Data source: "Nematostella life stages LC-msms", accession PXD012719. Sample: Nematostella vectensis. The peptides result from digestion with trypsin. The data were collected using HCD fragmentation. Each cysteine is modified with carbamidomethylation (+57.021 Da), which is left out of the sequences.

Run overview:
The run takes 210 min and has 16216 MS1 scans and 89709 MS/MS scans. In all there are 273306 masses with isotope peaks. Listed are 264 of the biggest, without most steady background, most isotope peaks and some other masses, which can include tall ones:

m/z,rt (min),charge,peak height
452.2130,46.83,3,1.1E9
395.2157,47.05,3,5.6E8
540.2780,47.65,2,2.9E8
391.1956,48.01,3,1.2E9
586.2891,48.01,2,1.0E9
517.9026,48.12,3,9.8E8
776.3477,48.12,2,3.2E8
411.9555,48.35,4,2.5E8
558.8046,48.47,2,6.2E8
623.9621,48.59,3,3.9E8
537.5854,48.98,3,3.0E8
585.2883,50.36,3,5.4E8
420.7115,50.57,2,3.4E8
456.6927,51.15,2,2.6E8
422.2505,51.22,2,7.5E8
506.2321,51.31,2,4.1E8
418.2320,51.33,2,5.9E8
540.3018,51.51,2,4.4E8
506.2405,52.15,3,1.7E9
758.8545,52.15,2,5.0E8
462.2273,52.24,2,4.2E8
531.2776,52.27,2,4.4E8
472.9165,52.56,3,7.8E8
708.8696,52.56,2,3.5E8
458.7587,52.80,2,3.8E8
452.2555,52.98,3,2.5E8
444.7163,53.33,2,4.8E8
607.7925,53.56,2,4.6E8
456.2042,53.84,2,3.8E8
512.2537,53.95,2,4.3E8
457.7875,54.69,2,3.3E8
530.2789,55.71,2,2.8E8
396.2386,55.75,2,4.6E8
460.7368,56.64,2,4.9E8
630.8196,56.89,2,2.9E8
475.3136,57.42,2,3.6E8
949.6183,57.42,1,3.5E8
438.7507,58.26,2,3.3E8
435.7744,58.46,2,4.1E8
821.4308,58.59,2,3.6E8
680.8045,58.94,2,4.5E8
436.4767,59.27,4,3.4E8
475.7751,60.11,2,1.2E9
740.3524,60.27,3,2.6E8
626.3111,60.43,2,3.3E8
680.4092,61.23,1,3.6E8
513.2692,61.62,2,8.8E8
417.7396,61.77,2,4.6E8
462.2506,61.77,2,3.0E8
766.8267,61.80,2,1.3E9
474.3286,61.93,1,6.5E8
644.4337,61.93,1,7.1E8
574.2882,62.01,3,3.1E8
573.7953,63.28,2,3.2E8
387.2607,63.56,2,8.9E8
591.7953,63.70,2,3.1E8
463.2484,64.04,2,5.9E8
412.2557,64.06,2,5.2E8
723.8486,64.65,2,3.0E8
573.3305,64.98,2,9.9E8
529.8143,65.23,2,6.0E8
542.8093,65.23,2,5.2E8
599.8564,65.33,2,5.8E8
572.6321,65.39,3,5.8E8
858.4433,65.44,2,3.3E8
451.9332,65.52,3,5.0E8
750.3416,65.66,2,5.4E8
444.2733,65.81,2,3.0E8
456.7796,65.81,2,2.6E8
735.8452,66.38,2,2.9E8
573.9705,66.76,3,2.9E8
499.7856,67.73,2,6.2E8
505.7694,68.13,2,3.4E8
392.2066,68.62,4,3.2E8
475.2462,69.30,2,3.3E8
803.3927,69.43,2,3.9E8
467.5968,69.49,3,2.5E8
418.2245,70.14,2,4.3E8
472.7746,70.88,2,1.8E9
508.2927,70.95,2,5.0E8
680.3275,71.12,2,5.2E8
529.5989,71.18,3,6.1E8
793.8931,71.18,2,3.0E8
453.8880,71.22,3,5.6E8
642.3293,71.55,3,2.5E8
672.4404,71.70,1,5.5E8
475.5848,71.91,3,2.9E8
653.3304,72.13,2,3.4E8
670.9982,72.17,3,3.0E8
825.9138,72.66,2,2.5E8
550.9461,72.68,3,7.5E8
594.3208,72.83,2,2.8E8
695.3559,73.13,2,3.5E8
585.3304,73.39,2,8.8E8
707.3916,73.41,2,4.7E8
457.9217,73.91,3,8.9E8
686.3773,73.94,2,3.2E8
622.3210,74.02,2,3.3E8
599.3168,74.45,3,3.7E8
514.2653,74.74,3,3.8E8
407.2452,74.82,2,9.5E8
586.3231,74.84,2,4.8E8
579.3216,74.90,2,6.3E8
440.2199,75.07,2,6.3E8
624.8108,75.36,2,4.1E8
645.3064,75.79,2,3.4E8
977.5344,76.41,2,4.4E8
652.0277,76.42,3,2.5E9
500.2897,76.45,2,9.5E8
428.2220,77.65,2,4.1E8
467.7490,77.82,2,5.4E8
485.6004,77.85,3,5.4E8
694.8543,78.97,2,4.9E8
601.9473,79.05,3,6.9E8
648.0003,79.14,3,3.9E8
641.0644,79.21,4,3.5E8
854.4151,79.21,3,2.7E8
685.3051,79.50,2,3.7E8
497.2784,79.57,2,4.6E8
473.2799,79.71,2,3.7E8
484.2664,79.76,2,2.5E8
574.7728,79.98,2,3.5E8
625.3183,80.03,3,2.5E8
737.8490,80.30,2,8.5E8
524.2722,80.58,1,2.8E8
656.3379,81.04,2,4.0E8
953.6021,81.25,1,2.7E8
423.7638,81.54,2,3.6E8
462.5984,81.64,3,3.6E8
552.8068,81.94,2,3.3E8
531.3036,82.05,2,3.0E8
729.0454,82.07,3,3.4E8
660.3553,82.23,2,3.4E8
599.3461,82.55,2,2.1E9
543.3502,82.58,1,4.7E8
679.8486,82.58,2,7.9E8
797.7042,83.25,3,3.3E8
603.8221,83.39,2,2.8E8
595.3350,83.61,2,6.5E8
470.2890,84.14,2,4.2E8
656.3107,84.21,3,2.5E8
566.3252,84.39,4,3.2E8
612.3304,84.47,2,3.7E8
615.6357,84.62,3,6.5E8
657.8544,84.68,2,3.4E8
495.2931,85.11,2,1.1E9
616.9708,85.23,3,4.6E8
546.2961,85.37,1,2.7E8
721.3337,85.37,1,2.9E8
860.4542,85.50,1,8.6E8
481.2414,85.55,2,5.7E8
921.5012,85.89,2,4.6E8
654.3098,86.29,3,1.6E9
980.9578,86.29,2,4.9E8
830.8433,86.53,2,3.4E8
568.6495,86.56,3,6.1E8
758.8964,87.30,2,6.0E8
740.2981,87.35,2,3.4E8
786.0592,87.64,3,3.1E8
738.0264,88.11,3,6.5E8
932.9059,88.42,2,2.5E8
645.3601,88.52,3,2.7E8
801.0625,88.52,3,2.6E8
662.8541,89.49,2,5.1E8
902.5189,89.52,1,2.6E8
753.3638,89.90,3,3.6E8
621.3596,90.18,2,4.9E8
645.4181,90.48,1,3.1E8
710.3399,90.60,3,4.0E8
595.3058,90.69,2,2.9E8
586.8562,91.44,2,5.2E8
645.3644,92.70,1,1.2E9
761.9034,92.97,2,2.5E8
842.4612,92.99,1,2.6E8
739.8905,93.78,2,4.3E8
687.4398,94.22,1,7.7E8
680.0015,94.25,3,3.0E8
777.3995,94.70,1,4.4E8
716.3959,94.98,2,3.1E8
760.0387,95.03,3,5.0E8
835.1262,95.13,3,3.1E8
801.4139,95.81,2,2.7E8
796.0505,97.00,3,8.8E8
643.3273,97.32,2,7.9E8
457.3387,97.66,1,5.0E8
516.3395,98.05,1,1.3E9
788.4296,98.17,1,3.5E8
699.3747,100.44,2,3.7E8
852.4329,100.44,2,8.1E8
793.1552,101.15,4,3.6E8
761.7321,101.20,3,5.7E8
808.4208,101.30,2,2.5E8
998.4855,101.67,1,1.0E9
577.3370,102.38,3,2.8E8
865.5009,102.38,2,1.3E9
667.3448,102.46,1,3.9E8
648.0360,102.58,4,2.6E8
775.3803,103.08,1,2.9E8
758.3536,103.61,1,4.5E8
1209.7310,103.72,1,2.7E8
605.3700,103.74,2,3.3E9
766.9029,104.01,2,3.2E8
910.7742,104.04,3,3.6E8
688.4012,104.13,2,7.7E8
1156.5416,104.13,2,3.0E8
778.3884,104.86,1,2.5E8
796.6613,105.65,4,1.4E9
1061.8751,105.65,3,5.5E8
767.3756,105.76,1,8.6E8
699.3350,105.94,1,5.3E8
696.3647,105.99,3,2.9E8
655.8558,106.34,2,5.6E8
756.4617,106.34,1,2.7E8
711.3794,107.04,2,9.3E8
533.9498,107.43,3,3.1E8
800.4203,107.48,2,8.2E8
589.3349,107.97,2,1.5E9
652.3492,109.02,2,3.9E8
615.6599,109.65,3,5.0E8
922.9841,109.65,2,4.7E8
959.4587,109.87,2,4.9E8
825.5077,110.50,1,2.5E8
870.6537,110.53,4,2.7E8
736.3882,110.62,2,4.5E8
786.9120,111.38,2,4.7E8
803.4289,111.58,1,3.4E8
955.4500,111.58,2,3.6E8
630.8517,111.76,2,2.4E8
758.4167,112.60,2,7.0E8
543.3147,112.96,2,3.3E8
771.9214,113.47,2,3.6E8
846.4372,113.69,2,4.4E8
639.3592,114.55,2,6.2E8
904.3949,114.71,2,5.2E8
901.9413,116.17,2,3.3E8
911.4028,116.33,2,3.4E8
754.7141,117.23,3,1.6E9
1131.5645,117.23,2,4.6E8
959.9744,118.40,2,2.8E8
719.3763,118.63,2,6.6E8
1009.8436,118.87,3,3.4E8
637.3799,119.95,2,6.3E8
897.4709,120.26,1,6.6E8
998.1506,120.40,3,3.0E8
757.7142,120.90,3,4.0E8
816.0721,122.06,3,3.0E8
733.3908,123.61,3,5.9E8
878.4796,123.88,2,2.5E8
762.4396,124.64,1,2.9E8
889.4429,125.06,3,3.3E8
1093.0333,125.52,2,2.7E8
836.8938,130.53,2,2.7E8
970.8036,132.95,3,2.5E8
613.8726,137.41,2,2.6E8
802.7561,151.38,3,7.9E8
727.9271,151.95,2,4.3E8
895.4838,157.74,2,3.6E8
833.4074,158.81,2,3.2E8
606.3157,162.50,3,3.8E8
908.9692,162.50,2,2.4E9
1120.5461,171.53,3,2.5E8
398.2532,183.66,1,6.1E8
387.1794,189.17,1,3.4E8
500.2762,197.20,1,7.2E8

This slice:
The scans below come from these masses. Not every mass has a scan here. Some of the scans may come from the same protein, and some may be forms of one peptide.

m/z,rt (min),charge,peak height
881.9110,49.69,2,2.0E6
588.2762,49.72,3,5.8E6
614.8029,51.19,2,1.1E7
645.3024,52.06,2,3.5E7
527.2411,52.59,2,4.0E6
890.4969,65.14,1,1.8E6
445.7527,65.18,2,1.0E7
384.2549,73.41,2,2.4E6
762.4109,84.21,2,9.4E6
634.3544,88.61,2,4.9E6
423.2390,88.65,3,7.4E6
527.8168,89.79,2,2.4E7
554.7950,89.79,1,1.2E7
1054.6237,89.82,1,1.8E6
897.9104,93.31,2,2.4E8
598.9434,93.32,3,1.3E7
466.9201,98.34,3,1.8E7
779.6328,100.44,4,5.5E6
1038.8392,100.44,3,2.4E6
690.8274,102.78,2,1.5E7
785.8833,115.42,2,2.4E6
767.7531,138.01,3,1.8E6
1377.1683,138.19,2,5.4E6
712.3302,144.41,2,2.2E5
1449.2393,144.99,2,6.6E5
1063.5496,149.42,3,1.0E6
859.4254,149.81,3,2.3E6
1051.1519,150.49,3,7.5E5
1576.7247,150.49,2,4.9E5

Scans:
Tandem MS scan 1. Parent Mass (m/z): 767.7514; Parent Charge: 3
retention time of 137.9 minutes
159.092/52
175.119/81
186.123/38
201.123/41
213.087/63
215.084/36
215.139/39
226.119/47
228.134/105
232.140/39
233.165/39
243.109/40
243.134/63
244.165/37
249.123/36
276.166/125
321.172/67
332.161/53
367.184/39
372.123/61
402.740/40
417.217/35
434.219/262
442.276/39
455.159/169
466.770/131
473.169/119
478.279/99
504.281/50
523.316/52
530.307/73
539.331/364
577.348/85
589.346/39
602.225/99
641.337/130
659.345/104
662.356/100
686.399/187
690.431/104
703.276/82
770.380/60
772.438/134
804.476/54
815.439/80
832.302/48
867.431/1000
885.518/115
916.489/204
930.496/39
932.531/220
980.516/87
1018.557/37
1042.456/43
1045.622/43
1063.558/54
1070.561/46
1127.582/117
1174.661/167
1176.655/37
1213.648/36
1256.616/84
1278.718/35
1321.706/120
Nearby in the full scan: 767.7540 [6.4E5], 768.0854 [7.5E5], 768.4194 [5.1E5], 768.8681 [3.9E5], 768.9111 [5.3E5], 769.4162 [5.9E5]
ID: [+43.0058]-LALHVLNQLEFIPEHVETR
Probability: 0.80
Explained peaks: 175.119 y(1) | 215.139 internal LE-CO | 228.134 b(2) | 243.109 internal NQ | 243.134 internal LE | 276.166 y(2) | 321.172 y(5)++ | 402.740 b(7)++ | 434.219 y(7)++ | 466.770 b(8)++ | 478.279 b(4) | 504.281 y(4) | 523.316 b(9)++ | 577.348 b(5) | 641.337 y(5) | 690.431 b(6) | 770.380 y(6) | 804.476 b(7) | 867.431 y(7) | 932.531 b(8) | 980.516 y(8) | 1045.622 b(9) | 1127.582 y(9) | 1174.661 b(10) | 1256.616 y(10)

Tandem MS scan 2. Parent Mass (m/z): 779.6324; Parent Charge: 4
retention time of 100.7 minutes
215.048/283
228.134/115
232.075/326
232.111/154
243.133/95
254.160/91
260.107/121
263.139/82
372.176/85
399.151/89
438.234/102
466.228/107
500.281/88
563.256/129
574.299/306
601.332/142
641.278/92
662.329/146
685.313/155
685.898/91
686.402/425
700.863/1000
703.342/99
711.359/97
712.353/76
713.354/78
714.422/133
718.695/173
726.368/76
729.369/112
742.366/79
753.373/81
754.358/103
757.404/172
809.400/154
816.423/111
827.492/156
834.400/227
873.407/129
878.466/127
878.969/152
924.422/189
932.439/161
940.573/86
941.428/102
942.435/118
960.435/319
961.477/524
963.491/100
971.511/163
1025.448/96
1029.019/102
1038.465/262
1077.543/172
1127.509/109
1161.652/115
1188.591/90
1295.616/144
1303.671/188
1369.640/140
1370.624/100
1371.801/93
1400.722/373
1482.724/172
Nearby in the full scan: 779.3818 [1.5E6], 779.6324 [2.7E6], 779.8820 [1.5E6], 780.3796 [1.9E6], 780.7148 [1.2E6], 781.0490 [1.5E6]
ID: ACPRPGFSSPDGELELPPDKFIEPSGWK with an M+2 precursor
Probability: 0.90
Explained peaks: 232.075 b(2) | 243.133 internal EL | 254.160 internal PR | 372.176 internal ELE | 399.151 internal PDGE | 438.234 internal PPDK | 574.299 y(5) | 601.332 internal PDKFI | 641.278 internal PDGELE | 700.863 y(12)++ | 703.342 y(6) | 718.695 y(19)+++ | 757.404 y(13)++ | 816.423 y(7) | 873.407 b(8) | 878.466 y(15)++ | 878.969 y(15)++ iso1 | 932.439 a(9) | 942.435 b(9)-H2O | 960.435 b(9) | 961.477 y(26)+++ | 963.491 y(8) | 971.511 y(17)++ | 1029.019 y(18)++ | 1077.543 y(19)++ | 1188.591 y(10)-H2O | 1303.671 y(11) | 1400.722 y(12)

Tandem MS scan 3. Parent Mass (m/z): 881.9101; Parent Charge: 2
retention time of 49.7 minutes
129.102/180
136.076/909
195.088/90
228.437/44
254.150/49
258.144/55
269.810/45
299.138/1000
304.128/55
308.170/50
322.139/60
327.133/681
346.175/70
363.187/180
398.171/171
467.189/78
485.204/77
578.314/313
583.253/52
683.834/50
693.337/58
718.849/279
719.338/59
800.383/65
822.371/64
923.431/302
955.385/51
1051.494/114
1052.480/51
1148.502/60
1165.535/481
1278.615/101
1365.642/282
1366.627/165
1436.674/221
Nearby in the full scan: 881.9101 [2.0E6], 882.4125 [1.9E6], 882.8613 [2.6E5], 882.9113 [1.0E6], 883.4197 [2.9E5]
ID: YYASLNQTEDSKSEK
Probability: 0.99
Explained peaks: 129.102 y(1)-H2O | 136.076 Y immonium | 258.144 y(2)-H2O | 299.138 a(2) | 304.128 internal YAS-H2O | 322.139 internal YAS | 327.133 b(2) | 363.187 y(3) | 398.171 b(3) | 467.189 b(4)-H2O | 485.204 b(4) | 578.314 y(5) | 693.337 y(6) | 718.849 y(13)++ | 800.383 y(14)++ | 822.371 y(7) | 923.431 y(8) | 1051.494 y(9) | 1052.480 b(9)-H2O | 1148.502 y(10)-NH3 | 1165.535 y(10) | 1278.615 y(11) | 1365.642 y(12) | 1436.674 y(13)

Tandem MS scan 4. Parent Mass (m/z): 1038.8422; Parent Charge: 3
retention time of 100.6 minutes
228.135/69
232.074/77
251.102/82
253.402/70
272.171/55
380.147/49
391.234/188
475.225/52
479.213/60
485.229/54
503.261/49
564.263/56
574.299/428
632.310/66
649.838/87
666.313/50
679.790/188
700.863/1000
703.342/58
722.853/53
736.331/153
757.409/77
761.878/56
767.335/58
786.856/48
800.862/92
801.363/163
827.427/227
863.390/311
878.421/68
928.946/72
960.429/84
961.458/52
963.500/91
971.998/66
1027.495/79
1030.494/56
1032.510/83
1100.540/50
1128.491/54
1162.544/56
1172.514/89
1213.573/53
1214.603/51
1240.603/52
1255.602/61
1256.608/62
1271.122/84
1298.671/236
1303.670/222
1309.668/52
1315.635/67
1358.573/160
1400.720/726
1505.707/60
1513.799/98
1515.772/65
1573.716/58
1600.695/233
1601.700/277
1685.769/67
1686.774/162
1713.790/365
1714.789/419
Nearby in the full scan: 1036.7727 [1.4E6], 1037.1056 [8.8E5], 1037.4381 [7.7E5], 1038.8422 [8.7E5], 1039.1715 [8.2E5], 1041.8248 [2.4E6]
ID: ACPRPGFSSPDGELELPPDKFIEPSGWK with an M+1 precursor
Probability: 0.90
Explained peaks: 232.074 b(2) | 485.229 b(4) | 564.263 b(5)-H2O | 574.299 y(5) | 679.790 b(13)++ | 700.863 y(12)++ | 703.342 y(6) | 736.331 b(14)++ | 757.409 y(13)++ | 800.862 b(15)++ | 801.363 b(15)++ iso1 | 960.429 b(9) | 963.500 y(8) | 1032.510 p-H2O+++ | 1172.514 b(11) | 1303.670 y(11) | 1358.573 b(13) | 1400.720 y(12) | 1513.799 y(13) | 1600.695 b(15) | 1601.700 b(15) iso1 | 1713.790 b(16) | 1714.789 b(16) iso1

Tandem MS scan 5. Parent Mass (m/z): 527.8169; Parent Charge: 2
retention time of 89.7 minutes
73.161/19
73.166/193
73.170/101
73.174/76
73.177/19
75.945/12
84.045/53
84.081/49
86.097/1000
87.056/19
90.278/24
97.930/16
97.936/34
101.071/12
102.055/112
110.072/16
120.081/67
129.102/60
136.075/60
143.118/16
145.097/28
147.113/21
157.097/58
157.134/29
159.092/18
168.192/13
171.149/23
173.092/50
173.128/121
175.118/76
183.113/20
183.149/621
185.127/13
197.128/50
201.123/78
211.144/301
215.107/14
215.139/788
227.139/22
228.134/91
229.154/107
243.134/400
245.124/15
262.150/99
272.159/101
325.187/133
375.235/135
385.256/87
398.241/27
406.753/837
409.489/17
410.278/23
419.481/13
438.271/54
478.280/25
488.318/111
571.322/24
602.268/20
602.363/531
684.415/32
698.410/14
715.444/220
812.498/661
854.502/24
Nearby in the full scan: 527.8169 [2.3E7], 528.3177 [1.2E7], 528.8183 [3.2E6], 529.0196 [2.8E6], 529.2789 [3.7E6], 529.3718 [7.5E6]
ID: LEPLNLISR
Probability: 0.99
Explained peaks: 84.045 E-H2O immonium | 86.097 L/I immonium | 87.056 N immonium | 102.055 E immonium | 173.128 internal IS-CO | 175.118 y(1) | 183.113 internal IS-H2O | 183.149 internal PL-CO | 201.123 internal IS | 211.144 internal PL | 215.139 a(2) | 228.134 internal LN | 243.134 b(2) | 245.124 y(2)-NH3 | 262.150 y(2) | 325.187 internal PLN | 375.235 y(3) | 398.241 y(7)-NH3++ | 406.753 y(7)++ | 438.271 internal PLNL | 488.318 y(4) | 602.363 y(5) | 715.444 y(6) | 812.498 y(7)

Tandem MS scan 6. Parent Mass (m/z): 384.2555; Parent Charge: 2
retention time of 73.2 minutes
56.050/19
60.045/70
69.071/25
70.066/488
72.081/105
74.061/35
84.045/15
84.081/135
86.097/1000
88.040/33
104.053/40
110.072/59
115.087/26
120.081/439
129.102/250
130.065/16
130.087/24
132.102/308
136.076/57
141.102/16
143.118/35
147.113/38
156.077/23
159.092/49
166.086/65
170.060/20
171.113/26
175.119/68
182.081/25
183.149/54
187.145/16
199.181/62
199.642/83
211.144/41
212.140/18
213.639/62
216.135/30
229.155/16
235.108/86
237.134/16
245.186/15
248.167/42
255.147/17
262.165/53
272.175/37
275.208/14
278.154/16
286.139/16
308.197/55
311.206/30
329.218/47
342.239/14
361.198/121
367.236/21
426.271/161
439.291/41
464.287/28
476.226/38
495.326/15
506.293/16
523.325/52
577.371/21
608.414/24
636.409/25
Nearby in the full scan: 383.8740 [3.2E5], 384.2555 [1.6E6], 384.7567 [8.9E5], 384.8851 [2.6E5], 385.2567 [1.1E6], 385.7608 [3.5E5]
ID: SKLPPIL
Probability: 0.90
Explained peaks: 60.045 a(1) | 70.066 P immonium | 84.081 K-NH3 immonium | 86.097 L/I immonium | 132.102 y(1) | 183.149 internal LP-CO | 211.144 internal LP | 213.639 b(4)++ | 216.135 b(2) | 245.186 y(2) | 262.165 b(5)++ | 308.197 internal LPP | 311.206 b(3)-H2O | 329.218 b(3) | 342.239 y(3) | 426.271 b(4) | 439.291 y(4) | 495.326 a(5) | 506.293 b(5)-NH3 | 523.325 b(5) | 608.414 a(6) | 636.409 b(6)

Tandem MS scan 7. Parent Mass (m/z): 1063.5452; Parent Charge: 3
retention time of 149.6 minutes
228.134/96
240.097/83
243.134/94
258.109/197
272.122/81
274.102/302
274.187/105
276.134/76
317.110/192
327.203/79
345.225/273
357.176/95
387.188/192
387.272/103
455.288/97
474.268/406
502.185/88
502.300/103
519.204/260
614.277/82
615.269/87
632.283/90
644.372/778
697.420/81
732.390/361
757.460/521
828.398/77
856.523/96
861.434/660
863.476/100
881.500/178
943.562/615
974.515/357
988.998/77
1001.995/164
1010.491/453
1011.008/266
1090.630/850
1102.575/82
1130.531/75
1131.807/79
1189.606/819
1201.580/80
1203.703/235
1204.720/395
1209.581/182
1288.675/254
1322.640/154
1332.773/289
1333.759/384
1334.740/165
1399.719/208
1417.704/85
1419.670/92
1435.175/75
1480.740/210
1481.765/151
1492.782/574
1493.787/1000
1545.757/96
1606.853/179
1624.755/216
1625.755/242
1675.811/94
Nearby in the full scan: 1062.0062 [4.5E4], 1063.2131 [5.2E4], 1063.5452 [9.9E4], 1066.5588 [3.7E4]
ID: VLIELETTLGSNEIEQEVSQIETEDIVR with an M+2 precursor
Probability: 0.60
Next best: VLIELETTLGSNEIEQ[+0.9840]EVSQIETEDIVR with an M+1 precursor, 0.20; VLIELETTLGSN[+0.9840]EIEQEVSQIETEDIVR with an M+1 precursor, 0.15
The extra dalton could be deamidation or an isotope peak.
Explained peaks for the first candidate: 274.187 y(2) | 357.176 internal NEI | 387.272 y(3) | 455.288 b(4) | 502.300 y(4) | 697.420 b(6) | 732.390 y(6) | 861.434 y(7) | 881.500 b(8)-H2O | 974.515 y(8) | 1102.575 y(9) | 1189.606 y(10) | 1288.675 y(11) | 1399.719 b(13) | 1417.704 y(12) | 1545.757 y(13)

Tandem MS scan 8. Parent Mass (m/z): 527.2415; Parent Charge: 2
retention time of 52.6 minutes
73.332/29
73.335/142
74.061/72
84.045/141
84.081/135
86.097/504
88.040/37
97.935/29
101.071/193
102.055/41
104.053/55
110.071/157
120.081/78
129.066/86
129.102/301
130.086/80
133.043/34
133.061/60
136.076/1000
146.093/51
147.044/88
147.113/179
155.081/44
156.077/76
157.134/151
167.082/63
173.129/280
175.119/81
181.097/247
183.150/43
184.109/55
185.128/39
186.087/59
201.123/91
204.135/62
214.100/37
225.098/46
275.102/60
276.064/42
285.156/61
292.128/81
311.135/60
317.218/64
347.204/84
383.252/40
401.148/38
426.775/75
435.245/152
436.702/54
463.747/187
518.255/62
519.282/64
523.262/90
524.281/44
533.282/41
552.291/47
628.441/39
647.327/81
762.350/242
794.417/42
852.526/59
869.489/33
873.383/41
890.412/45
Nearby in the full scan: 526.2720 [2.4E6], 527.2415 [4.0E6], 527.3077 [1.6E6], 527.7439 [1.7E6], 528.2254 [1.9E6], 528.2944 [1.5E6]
ID: YQDNWTAR
Probability: 0.99
Explained peaks: 74.061 T immonium | 84.045 Q-NH3 immonium | 88.040 D immonium | 101.071 Q immonium | 136.076 Y immonium | 175.119 y(1) | 275.102 b(2)-NH3 | 292.128 b(2) | 347.204 y(3) | 436.702 y(7)-H2O++ | 533.282 y(4) | 647.327 y(5) | 762.350 y(6) | 873.383 y(7)-NH3 | 890.412 y(7)

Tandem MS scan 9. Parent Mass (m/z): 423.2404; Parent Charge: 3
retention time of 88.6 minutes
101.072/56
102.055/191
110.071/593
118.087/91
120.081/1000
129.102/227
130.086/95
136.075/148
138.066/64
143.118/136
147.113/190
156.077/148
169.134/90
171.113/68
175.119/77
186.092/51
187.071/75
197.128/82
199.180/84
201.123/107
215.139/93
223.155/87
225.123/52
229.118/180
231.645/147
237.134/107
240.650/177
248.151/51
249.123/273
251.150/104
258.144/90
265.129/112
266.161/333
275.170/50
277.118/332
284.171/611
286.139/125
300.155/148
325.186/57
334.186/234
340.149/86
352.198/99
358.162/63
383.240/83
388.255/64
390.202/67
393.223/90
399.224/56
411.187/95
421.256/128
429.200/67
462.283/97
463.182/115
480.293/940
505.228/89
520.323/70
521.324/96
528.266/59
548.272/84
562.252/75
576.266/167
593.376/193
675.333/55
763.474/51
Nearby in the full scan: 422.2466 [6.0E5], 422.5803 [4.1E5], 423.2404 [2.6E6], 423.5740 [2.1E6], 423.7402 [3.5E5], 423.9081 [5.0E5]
ID: FELDAVIPVHK
Probability: 0.99
Explained peaks: 102.055 E immonium | 110.071 H immonium | 120.081 F immonium | 129.102 y(1)-H2O | 130.086 y(1)-NH3 | 143.118 internal AV-CO | 147.113 y(1) | 169.134 internal PV-CO | 171.113 internal AV | 187.071 internal DA | 197.128 internal PV | 201.123 internal LD-CO | 229.118 internal LD | 237.134 internal VH | 240.650 y(4)++ | 249.123 a(2) | 266.161 y(2)-H2O | 277.118 b(2) | 284.171 y(2) | 286.139 internal DAV | 300.155 internal LDA | 334.186 internal PVH | 340.149 internal ELD-H2O | 358.162 internal ELD | 383.240 y(3) | 390.202 b(3) | 399.224 internal LDAV | 429.200 internal ELDA | 462.283 y(4)-H2O | 480.293 y(4) | 505.228 b(4) | 548.272 a(5) | 576.266 b(5) | 593.376 y(5) | 675.333 b(6) | 763.474 y(7)

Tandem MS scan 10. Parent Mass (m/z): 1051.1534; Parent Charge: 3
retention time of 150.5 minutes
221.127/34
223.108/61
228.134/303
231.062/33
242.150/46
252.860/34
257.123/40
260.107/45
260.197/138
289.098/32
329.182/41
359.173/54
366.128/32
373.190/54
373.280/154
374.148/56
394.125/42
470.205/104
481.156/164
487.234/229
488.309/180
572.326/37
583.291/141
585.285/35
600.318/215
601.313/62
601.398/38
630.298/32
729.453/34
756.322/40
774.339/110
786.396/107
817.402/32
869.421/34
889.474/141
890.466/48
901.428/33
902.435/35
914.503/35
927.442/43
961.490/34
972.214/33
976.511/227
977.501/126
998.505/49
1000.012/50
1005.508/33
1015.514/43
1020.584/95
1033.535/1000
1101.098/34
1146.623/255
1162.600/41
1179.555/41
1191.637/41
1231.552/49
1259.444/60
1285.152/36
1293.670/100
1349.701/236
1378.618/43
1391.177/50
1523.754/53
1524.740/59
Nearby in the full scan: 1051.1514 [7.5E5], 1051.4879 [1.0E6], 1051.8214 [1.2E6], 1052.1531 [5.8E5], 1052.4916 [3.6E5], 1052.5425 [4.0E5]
ID: LNMQIWDNDTFSYDDFLGSCQLDLIK
Probability: 0.99
Explained peaks: 228.134 b(2) | 231.062 internal DD | 242.150 internal QI | 260.107 internal MQ | 260.197 y(2) | 289.098 internal CQ | 359.173 b(3) | 366.128 internal SYD | 373.190 internal MQI | 373.280 y(3) | 374.148 internal NMQ | 394.125 internal YDD | 470.205 b(4)-NH3 | 481.156 internal SYDD | 487.234 b(4) | 488.309 y(4) | 572.326 a(5) | 583.291 b(5)-NH3 | 600.318 b(5) | 601.398 y(5) | 729.453 y(6) | 786.396 b(6) | 889.474 y(7) | 901.428 b(7) | 902.435 b(7) iso1 | 976.511 y(8) | 1015.514 y(9)-H2O | 1033.535 y(9) | 1146.623 y(10) | 1231.552 b(10) | 1293.670 y(11) | 1378.618 b(11) | 1523.754 y(13)

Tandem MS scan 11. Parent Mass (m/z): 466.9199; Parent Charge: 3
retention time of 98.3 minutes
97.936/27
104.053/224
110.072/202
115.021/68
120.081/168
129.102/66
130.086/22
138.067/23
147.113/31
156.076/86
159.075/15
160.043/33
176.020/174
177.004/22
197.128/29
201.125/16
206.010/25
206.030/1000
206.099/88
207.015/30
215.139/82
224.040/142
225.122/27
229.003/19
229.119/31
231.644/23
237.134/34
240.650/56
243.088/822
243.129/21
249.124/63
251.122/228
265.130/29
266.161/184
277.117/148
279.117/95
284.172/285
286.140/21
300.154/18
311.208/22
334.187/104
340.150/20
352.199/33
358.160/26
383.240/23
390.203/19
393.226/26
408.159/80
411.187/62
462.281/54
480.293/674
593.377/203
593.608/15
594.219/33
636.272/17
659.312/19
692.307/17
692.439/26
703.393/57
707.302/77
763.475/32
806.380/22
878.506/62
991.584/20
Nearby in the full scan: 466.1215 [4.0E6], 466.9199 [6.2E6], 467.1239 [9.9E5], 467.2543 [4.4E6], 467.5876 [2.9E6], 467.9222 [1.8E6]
Against scan 9, the neutral mass is about 131.04 Da heavier. Recurring here: scan 9's y(1), y(2), y(3), y(4), y(4)++, y(5) and y(7). Shifted by that mass: scan 9's b(2) to 408.159 (b(3) here), b(4) to 636.272 (b(5) here), b(5) to 707.302 (b(6) here), b(6) to 806.380 (b(7) here).
ID: MFELDAVIPVHK
Probability: 0.99
Explained peaks: 104.053 M immonium | 110.072 H immonium | 120.081 F immonium | 129.102 y(1)-H2O | 130.086 y(1)-NH3 | 147.113 y(1) | 240.650 y(4)++ | 251.122 a(2) | 266.161 y(2)-H2O | 279.117 b(2) | 284.172 y(2) | 286.140 internal DAV | 300.154 internal LDA | 334.187 internal PVH | 340.150 internal ELD-H2O | 358.160 internal ELD | 383.240 y(3) | 390.203 internal FEL | 408.159 b(3) | 462.281 y(4)-H2O | 480.293 y(4) | 593.377 y(5) | 636.272 b(5) | 692.439 y(6) | 707.302 b(6) | 763.475 y(7) | 806.380 b(7) | 878.506 y(8) | 991.584 y(9)

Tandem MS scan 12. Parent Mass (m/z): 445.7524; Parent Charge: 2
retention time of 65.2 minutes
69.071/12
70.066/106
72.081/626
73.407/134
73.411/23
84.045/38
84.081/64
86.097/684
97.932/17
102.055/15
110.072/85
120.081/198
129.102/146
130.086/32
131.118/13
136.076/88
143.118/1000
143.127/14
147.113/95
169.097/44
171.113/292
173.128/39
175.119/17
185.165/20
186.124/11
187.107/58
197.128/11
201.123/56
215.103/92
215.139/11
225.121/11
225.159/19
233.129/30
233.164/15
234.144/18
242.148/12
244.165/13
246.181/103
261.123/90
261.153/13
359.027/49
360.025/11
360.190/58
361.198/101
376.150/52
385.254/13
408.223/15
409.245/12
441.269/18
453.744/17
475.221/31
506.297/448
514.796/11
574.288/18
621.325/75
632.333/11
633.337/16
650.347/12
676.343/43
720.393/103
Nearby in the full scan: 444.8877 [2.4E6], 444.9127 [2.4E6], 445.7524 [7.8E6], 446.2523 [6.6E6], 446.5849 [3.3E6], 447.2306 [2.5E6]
ID: GLVDPYVK
Probability: 0.99
Explained peaks: 70.066 P immonium | 72.081 V immonium | 84.081 K-NH3 immonium | 86.097 L/I immonium | 129.102 y(1)-H2O | 130.086 y(1)-NH3 | 136.076 Y immonium | 143.118 a(2) | 147.113 y(1) | 171.113 b(2) | 187.107 internal VD-CO | 215.103 internal VD | 233.129 internal PY-CO | 246.181 y(2) | 261.123 internal PY | 360.190 internal PYV | 376.150 internal DPY | 409.245 y(3) | 475.221 internal VDPY | 506.297 y(4) | 621.325 y(5) | 720.393 y(6)

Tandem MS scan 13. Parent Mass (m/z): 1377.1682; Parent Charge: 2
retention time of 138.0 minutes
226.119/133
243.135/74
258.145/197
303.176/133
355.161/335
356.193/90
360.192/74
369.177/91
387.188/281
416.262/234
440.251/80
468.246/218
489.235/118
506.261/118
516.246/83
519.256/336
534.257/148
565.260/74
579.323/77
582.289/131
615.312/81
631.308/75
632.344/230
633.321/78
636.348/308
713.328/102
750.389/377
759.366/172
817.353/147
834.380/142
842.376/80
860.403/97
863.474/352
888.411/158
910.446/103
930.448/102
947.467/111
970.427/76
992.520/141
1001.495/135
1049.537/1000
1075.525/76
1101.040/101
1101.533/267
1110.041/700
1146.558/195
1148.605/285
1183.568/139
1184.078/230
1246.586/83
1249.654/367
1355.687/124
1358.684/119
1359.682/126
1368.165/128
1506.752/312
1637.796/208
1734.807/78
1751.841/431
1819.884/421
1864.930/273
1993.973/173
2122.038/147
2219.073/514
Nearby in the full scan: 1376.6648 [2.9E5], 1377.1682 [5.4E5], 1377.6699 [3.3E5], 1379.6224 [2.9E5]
ID: SALDFPGAEINMEQTVGELNGYLQR with an M+1 precursor
Probability: 0.99
Explained peaks: 226.119 internal PGA | 243.135 internal EI | 258.145 internal TVG | 303.176 y(2) | 355.161 internal PGAE | 369.177 b(4)-H2O | 387.188 b(4) | 416.262 y(3) | 468.246 internal PGAEI | 506.261 a(5) | 516.246 b(5)-H2O | 534.257 b(5) | 579.323 y(4) | 582.289 internal PGAEIN | 631.308 b(6) | 636.348 y(5) | 750.389 y(6) | 759.366 b(8) | 863.474 y(7) | 888.411 b(9) | 992.520 y(8) | 1001.495 b(10) | 1049.537 y(9) | 1101.040 y(20)-H2O++ | 1101.533 y(20)-NH3++ | 1110.041 y(20)++ | 1148.605 y(10) | 1183.568 y(21)++ | 1184.078 y(21)++ iso1 | 1246.586 b(12) | 1249.654 y(11) | 1368.165 p-NH3++ | 1506.752 y(13) | 1637.796 y(14) | 1734.807 y(15)-NH3 | 1751.841 y(15) | 1864.930 y(16) | 1993.973 y(17) | 2122.038 y(19) | 2219.073 y(20)

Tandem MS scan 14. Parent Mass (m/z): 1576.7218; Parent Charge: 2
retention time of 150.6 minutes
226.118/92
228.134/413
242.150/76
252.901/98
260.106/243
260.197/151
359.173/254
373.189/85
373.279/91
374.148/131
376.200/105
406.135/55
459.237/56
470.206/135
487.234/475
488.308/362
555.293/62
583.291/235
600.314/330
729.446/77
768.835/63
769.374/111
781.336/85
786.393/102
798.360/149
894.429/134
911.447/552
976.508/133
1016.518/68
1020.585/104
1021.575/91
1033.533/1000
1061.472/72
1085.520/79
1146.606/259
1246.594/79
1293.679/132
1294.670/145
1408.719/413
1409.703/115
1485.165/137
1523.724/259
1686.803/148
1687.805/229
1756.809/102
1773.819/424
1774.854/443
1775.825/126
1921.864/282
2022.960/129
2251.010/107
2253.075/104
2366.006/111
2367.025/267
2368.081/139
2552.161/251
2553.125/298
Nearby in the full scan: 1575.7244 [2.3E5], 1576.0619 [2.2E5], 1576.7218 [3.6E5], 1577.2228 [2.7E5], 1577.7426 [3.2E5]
ID: LNMQIWDNDTFSYDDFLGSCQLDLIK with an M+1 precursor
Probability: 0.55
Next best: LNMQIWDN[+0.9840]DTFSYDDFLGSCQLDLIK, 0.45
The extra dalton could be deamidation or an isotope peak.
Explained peaks for the first candidate: 228.134 b(2) | 242.150 internal QI | 260.106 internal MQ | 260.197 y(2) | 359.173 b(3) | 373.189 internal MQI | 373.279 y(3) | 374.148 internal NMQ | 459.237 a(4) | 470.206 b(4)-NH3 | 487.234 b(4) | 488.308 y(4) | 583.291 b(5)-NH3 | 600.314 b(5) | 729.446 y(6) | 769.374 b(6)-NH3 | 786.393 b(6) | 976.508 y(8) | 1016.518 y(9)-NH3 | 1033.533 y(9) | 1146.606 y(10) | 1293.679 y(11) | 1408.719 y(12) | 1523.724 y(13) | 1686.803 y(14) | 1687.805 y(14) iso1 | 1756.809 y(15)-NH3 | 1773.819 y(15) | 2251.010 y(19) | 2366.006 y(20) | 2367.025 y(20) iso1 | 2552.161 y(21)

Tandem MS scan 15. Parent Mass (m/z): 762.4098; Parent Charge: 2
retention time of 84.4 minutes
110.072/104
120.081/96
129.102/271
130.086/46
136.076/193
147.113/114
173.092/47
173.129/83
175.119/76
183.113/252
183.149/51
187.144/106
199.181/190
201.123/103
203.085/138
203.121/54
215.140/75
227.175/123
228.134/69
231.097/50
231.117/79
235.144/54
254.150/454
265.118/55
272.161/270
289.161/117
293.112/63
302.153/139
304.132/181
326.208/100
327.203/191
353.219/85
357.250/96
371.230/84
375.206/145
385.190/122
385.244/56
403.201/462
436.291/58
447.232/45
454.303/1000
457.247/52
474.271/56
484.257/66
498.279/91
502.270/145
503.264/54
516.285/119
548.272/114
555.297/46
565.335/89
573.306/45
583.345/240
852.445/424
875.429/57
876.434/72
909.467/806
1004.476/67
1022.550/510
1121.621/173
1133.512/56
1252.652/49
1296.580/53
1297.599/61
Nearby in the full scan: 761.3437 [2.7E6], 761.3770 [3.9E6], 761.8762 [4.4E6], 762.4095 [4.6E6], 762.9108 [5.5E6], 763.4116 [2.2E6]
ID: VTAMVLGPGDEPPIK
Probability: 0.99
Explained peaks: 129.102 y(1)-H2O | 130.086 y(1)-NH3 | 147.113 y(1) | 173.092 internal TA | 173.129 a(2) | 183.113 b(2)-H2O | 201.123 b(2) | 203.085 internal AM | 203.121 internal MV-CO | 231.117 internal MV | 254.150 b(3)-H2O | 272.161 b(3) | 302.153 internal AMV | 304.132 internal TAM | 357.250 y(3) | 375.206 a(4) | 385.190 b(4)-H2O | 403.201 b(4) | 436.291 y(4)-H2O | 454.303 y(4) | 474.271 a(5) | 484.257 b(5)-H2O | 502.270 b(5) | 503.264 y(10)-NH3++ | 565.335 y(5)-H2O | 583.345 y(5) | 852.445 y(8) | 909.467 y(9) | 1022.550 y(10) | 1121.621 y(11) | 1252.652 y(12)

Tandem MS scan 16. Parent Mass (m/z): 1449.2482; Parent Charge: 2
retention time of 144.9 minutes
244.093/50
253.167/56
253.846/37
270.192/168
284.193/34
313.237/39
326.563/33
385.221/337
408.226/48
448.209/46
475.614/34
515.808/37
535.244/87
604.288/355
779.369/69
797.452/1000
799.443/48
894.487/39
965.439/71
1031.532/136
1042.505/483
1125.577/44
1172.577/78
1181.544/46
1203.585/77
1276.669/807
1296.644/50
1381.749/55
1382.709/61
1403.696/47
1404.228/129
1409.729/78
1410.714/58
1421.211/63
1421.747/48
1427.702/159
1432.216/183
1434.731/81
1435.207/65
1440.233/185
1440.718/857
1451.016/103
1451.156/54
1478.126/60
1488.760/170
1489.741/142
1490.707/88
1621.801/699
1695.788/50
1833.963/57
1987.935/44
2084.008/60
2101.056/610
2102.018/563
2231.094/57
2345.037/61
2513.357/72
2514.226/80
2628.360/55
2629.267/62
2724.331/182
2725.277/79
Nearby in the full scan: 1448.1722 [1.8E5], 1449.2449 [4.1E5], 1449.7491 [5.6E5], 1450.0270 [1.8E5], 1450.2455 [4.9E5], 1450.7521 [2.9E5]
ID: LRDVAIEPQNCIPDVIVWMISGSER
Probability: 0.90
Explained peaks: 253.167 b(2)-NH3 | 270.192 b(2) | 385.221 b(3) | 448.209 y(4) | 535.244 y(5) | 779.369 y(7) | 797.452 b(7) | 894.487 b(8) | 965.439 y(8) | 1042.505 y(18)-NH3++ | 1125.577 b(19)++ | 1276.669 y(11) | 1296.644 b(11) | 1409.729 b(12) | 1440.233 p-H2O++ | 1440.718 p-NH3++ | 1488.760 y(13) | 1489.741 b(13)-NH3 | 1621.801 b(14) | 1833.963 b(16) | 2084.008 y(18)-NH3 | 2101.056 y(18)

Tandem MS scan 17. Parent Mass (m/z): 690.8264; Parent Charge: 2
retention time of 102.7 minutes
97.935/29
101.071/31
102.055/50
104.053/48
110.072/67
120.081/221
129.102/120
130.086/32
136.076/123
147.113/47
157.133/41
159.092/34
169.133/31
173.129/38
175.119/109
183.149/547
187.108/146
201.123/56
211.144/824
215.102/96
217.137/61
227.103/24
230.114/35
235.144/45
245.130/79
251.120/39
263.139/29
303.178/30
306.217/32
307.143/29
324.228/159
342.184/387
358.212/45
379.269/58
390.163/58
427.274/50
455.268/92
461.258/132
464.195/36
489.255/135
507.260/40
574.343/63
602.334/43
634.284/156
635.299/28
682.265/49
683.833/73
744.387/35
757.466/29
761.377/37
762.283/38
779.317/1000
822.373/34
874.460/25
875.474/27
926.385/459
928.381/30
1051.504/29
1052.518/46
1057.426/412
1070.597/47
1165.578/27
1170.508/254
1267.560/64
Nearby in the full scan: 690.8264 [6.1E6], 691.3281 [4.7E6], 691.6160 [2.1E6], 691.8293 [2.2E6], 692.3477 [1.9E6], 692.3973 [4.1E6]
ID: IPLMFPSMCER
Probability: 0.99
Explained peaks: 102.055 E immonium | 104.053 M immonium | 120.081 F immonium | 175.119 y(1) | 183.149 a(2) | 211.144 b(2) | 217.137 internal LM-CO | 245.130 internal LM | 306.217 b(3)-H2O | 324.228 b(3) | 342.184 internal PLM | 390.163 y(6)++ | 427.274 a(4) | 455.268 b(4) | 464.195 y(3) | 489.255 internal PLMF | 574.343 a(5) | 602.334 b(5) | 634.284 y(10)++ | 682.265 y(5) | 762.283 y(6)-NH3 | 779.317 y(6) | 926.385 y(7) | 1057.426 y(8) | 1170.508 y(9) | 1267.560 y(10)

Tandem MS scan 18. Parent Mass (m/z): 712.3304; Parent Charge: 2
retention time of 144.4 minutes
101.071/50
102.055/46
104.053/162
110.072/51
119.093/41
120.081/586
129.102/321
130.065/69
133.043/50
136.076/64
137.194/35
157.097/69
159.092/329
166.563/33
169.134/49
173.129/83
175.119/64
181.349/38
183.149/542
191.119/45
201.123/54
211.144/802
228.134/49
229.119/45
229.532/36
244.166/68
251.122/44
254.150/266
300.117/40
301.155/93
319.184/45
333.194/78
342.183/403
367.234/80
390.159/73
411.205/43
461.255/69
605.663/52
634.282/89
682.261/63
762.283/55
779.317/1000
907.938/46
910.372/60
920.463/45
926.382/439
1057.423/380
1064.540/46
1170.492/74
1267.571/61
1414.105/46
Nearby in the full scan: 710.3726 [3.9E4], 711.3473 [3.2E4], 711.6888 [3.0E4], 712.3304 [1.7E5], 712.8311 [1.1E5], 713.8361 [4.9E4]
Relative to scan 17, the neutral mass is about 43.01 Da heavier. The peaks in common include scan 17's y(5), y(6), y(6)++, y(7), y(8), y(9), y(10) and y(10)++. Moved by the same mass: scan 17's b(2) to 254.150, b(3) to 367.234.
ID: [+43.0058]-IPLMFPSMCER
Probability: 0.85
Explained peaks: 102.055 E immonium | 104.053 M immonium | 120.081 F immonium | 129.102 a(1) | 133.043 C(cam) immonium | 157.097 b(1) | 175.119 y(1) | 183.149 internal PL-CO | 211.144 internal PL | 254.150 b(2) | 342.183 internal PLM | 367.234 b(3) | 390.159 y(6)++ | 634.282 y(10)++ | 682.261 y(5) | 762.283 y(6)-NH3 | 779.317 y(6) | 926.382 y(7) | 1057.423 y(8) | 1170.492 y(9) | 1267.571 y(10)

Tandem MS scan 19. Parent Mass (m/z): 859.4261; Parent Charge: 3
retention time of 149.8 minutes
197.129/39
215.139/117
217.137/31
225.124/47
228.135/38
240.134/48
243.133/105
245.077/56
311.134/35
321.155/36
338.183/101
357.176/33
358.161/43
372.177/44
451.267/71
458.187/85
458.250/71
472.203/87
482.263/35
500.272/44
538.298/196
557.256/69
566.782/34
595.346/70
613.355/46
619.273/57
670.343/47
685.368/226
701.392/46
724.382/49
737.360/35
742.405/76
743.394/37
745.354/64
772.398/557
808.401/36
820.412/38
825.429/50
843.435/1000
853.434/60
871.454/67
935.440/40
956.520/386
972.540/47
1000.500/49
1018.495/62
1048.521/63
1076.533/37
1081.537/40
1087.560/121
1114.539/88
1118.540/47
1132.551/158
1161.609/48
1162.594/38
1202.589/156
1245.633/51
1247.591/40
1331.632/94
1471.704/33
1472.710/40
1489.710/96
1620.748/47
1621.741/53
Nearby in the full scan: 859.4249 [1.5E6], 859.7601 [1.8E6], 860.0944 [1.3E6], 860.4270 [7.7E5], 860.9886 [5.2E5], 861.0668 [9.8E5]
ID: ELEKIEEFGGLEDMIASFSLYR
Probability: 0.99
Explained peaks: 215.139 a(2) | 225.124 b(2)-H2O | 228.135 internal GGL | 243.133 b(2) | 245.077 internal ED | 321.155 y(2)-NH3 | 338.183 y(2) | 357.176 internal GGLE | 358.161 internal LED | 372.177 b(3) | 451.267 y(3) | 482.263 b(4)-H2O | 500.272 b(4) | 538.298 y(4) | 566.782 b(10)++ | 595.346 b(5)-H2O | 613.355 b(5) | 685.368 y(5) | 724.382 b(6)-H2O | 742.405 b(6) | 745.354 b(13)++ | 772.398 y(6) | 825.429 y(7)-H2O | 843.435 y(7) | 956.520 y(8) | 1000.500 b(8)-H2O | 1087.560 y(9) | 1114.539 b(10)-H2O | 1132.551 b(10) | 1202.589 y(10) | 1245.633 b(11) | 1331.632 y(11) | 1471.704 b(13)-H2O | 1472.710 b(13)-H2O iso1 | 1489.710 b(13) | 1620.748 b(14) | 1621.741 b(14) iso1

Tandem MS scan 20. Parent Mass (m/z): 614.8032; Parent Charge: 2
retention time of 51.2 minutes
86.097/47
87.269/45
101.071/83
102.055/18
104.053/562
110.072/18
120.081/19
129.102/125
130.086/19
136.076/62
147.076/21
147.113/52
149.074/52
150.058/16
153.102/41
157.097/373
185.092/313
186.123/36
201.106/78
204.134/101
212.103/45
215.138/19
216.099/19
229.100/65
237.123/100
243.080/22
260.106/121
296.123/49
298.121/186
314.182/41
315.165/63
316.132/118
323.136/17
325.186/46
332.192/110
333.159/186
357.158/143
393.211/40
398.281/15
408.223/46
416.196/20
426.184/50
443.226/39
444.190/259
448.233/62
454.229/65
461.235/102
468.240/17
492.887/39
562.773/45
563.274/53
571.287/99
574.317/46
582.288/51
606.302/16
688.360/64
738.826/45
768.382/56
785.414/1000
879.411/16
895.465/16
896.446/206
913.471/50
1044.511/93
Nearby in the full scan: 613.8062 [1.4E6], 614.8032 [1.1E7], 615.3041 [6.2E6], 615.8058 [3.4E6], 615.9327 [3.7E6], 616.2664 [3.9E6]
ID: SPMQPNIEQGK
Probability: 0.99
Explained peaks: 86.097 L/I immonium | 101.071 Q immonium | 102.055 E immonium | 104.053 M immonium | 129.102 y(1)-H2O | 130.086 y(1)-NH3 | 147.113 y(1) | 157.097 a(2) | 185.092 b(2) | 186.123 y(2)-H2O | 201.106 internal PM-CO | 204.134 y(2) | 212.103 internal PN | 229.100 internal PM | 260.106 internal MQ | 298.121 b(3)-H2O | 314.182 y(3)-H2O | 315.165 y(3)-NH3 | 316.132 b(3) | 325.186 internal PNI | 332.192 y(3) | 357.158 internal PMQ | 393.211 y(7)++ | 416.196 a(4) | 426.184 b(4)-H2O | 443.226 y(4)-H2O | 444.190 b(4) | 448.233 y(8)-H2O++ | 454.229 internal PNIE | 461.235 y(4) | 562.773 y(10)-NH3++ | 563.274 y(10)-NH3++ iso1 | 571.287 y(10)++ | 574.317 y(5) | 582.288 internal PNIEQ | 688.360 y(6) | 785.414 y(7) | 895.465 y(8)-H2O | 896.446 y(8)-NH3 | 913.471 y(8) | 1044.511 y(9)

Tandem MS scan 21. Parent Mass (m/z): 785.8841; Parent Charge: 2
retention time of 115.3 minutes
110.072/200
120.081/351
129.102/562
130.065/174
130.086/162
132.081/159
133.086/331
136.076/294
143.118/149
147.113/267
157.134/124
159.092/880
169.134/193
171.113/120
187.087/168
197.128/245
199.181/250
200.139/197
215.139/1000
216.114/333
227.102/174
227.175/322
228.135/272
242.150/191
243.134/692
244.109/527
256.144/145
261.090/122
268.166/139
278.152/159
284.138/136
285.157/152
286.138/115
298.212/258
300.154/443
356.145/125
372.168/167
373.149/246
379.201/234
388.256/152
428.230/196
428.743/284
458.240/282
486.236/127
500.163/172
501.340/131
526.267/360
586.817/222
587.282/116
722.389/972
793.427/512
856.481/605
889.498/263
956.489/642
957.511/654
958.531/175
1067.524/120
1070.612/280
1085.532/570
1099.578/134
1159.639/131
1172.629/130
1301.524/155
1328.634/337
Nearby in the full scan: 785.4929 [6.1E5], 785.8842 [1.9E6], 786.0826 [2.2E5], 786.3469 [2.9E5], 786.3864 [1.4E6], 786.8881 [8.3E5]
ID: LEGWEYAPVFTMK
Probability: 0.99
Explained peaks: 120.081 F immonium | 129.102 y(1)-H2O | 130.086 y(1)-NH3 | 136.076 Y immonium | 147.113 y(1) | 159.092 W immonium | 169.134 internal PV-CO | 197.128 internal PV | 215.139 a(2) | 216.114 internal GW-CO | 243.134 b(2) | 244.109 internal GW | 268.166 internal APV | 278.152 y(2) | 300.154 b(3) | 373.149 internal EGW | 379.201 y(3) | 458.240 a(4) | 486.236 b(4) | 526.267 y(4) | 722.389 y(6) | 793.427 y(7) | 956.489 y(8) | 1067.524 y(9)-H2O | 1085.532 y(9) | 1328.634 y(11)

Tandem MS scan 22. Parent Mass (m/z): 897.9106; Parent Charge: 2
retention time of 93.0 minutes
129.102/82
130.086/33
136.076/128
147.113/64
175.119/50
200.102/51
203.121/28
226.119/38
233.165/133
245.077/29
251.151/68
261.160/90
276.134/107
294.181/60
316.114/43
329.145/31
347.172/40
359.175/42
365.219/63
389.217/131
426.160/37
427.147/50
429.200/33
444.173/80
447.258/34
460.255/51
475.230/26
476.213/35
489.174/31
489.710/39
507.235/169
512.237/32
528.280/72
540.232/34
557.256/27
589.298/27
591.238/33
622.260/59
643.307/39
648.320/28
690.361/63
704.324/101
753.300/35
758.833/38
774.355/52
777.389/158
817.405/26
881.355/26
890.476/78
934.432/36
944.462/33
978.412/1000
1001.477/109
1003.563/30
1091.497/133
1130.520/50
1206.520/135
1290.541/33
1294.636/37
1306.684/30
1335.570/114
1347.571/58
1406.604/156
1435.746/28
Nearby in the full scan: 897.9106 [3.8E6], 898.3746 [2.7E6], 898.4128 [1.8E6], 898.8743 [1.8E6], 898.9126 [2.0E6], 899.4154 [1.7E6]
ID: IFQAEDIPQMDSGMGR
Probability: 0.99
Explained peaks: 175.119 y(1) | 200.102 internal QA | 226.119 internal PQ | 233.165 a(2) | 245.077 internal ED | 261.160 b(2) | 276.134 internal FQ | 316.114 internal AED | 329.145 internal QAE | 347.172 internal FQA | 389.217 b(3) | 429.200 internal AEDI | 444.173 internal QAED | 460.255 b(4) | 476.213 internal FQAE | 489.710 y(9)++ | 507.235 y(5) | 589.298 b(5) | 622.260 y(6) | 704.324 b(6) | 753.300 y(7) | 758.833 y(14)-H2O++ | 817.405 b(7) | 881.355 y(8) | 978.412 y(9) | 1091.497 y(10) | 1206.520 y(11) | 1335.570 y(12) | 1406.604 y(13)

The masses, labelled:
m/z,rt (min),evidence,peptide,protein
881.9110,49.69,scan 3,YYASLNQTEDSKSEK,C2 domain-containing protein (A7RZG6)
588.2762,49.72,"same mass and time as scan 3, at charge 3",YYASLNQTEDSKSEK,C2 domain-containing protein (A7RZG6)
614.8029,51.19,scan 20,SPMQPNIEQGK,C2 domain-containing protein (A7RZG6)
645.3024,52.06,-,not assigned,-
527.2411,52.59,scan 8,YQDNWTAR,C2 domain-containing protein (A7RZG6)
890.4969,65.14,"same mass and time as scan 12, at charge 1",GLVDPYVK,C2 domain-containing protein (A7RZG6)
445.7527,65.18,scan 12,GLVDPYVK,C2 domain-containing protein (A7RZG6)
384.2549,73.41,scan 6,SKLPPIL,C2 domain-containing protein (A7RZG6)
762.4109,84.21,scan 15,VTAMVLGPGDEPPIK,C2 domain-containing protein (A7RZG6)
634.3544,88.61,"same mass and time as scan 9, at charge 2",FELDAVIPVHK,C2 domain-containing protein (A7RZG6)
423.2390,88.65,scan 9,FELDAVIPVHK,C2 domain-containing protein (A7RZG6)
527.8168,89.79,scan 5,LEPLNLISR,C2 domain-containing protein (A7RZG6)
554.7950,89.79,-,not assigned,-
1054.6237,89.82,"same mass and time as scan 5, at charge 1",LEPLNLISR,C2 domain-containing protein (A7RZG6)
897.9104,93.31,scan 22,IFQAEDIPQMDSGMGR,C2 domain-containing protein (A7RZG6)
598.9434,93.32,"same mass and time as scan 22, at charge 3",IFQAEDIPQMDSGMGR,C2 domain-containing protein (A7RZG6)
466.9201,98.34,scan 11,MFELDAVIPVHK,C2 domain-containing protein (A7RZG6)
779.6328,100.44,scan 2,ACPRPGFSSPDGELELPPDKFIEPSGWK with an M+2 precursor,C2 domain-containing protein (A7RZG6)
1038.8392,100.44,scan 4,ACPRPGFSSPDGELELPPDKFIEPSGWK with an M+1 precursor,C2 domain-containing protein (A7RZG6)
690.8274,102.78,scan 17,IPLMFPSMCER,C2 domain-containing protein (A7RZG6)
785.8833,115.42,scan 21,LEGWEYAPVFTMK,C2 domain-containing protein (A7RZG6)
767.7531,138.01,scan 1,[+43.0058]-LALHVLNQLEFIPEHVETR (uncertain),"C2 domain-containing protein (A7RZG6), if the peptide is right"
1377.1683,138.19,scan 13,SALDFPGAEINMEQTVGELNGYLQR with an M+1 precursor,C2 domain-containing protein (A7RZG6)
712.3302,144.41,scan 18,[+43.0058]-IPLMFPSMCER,C2 domain-containing protein (A7RZG6)
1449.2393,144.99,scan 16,LRDVAIEPQNCIPDVIVWMISGSER,C2 domain-containing protein (A7RZG6)
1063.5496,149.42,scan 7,VLIELETTLGSNEIEQEVSQIETEDIVR with an M+2 precursor (uncertain),C2 domain-containing protein (A7RZG6)
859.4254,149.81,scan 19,ELEKIEEFGGLEDMIASFSLYR,C2 domain-containing protein (A7RZG6)
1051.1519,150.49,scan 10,LNMQIWDNDTFSYDDFLGSCQLDLIK,C2 domain-containing protein (A7RZG6)
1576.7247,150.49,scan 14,LNMQIWDNDTFSYDDFLGSCQLDLIK with an M+1 precursor (uncertain),C2 domain-containing protein (A7RZG6)

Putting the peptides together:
- Scans 2, 3, 4, 5, 6, 7, 8, 9, 10, 11, 12, 13, 14, 15, 16, 17, 18, 19, 20, 21 and 22: 18 peptides of C2 domain-containing protein (NEMVEDRAFT_v1g98802, A7RZG6). These scans cover residues 124-138, 172-187, 202-209, 236-246, 336-363, 451-459, 542-591, 654-661, 689-716, 852-864, 897-903, 1257-1271, 1284-1305, 1412-1423, 1560-1570 and 1694-1719 of its 1854 residues. Scan 1 may belong here too.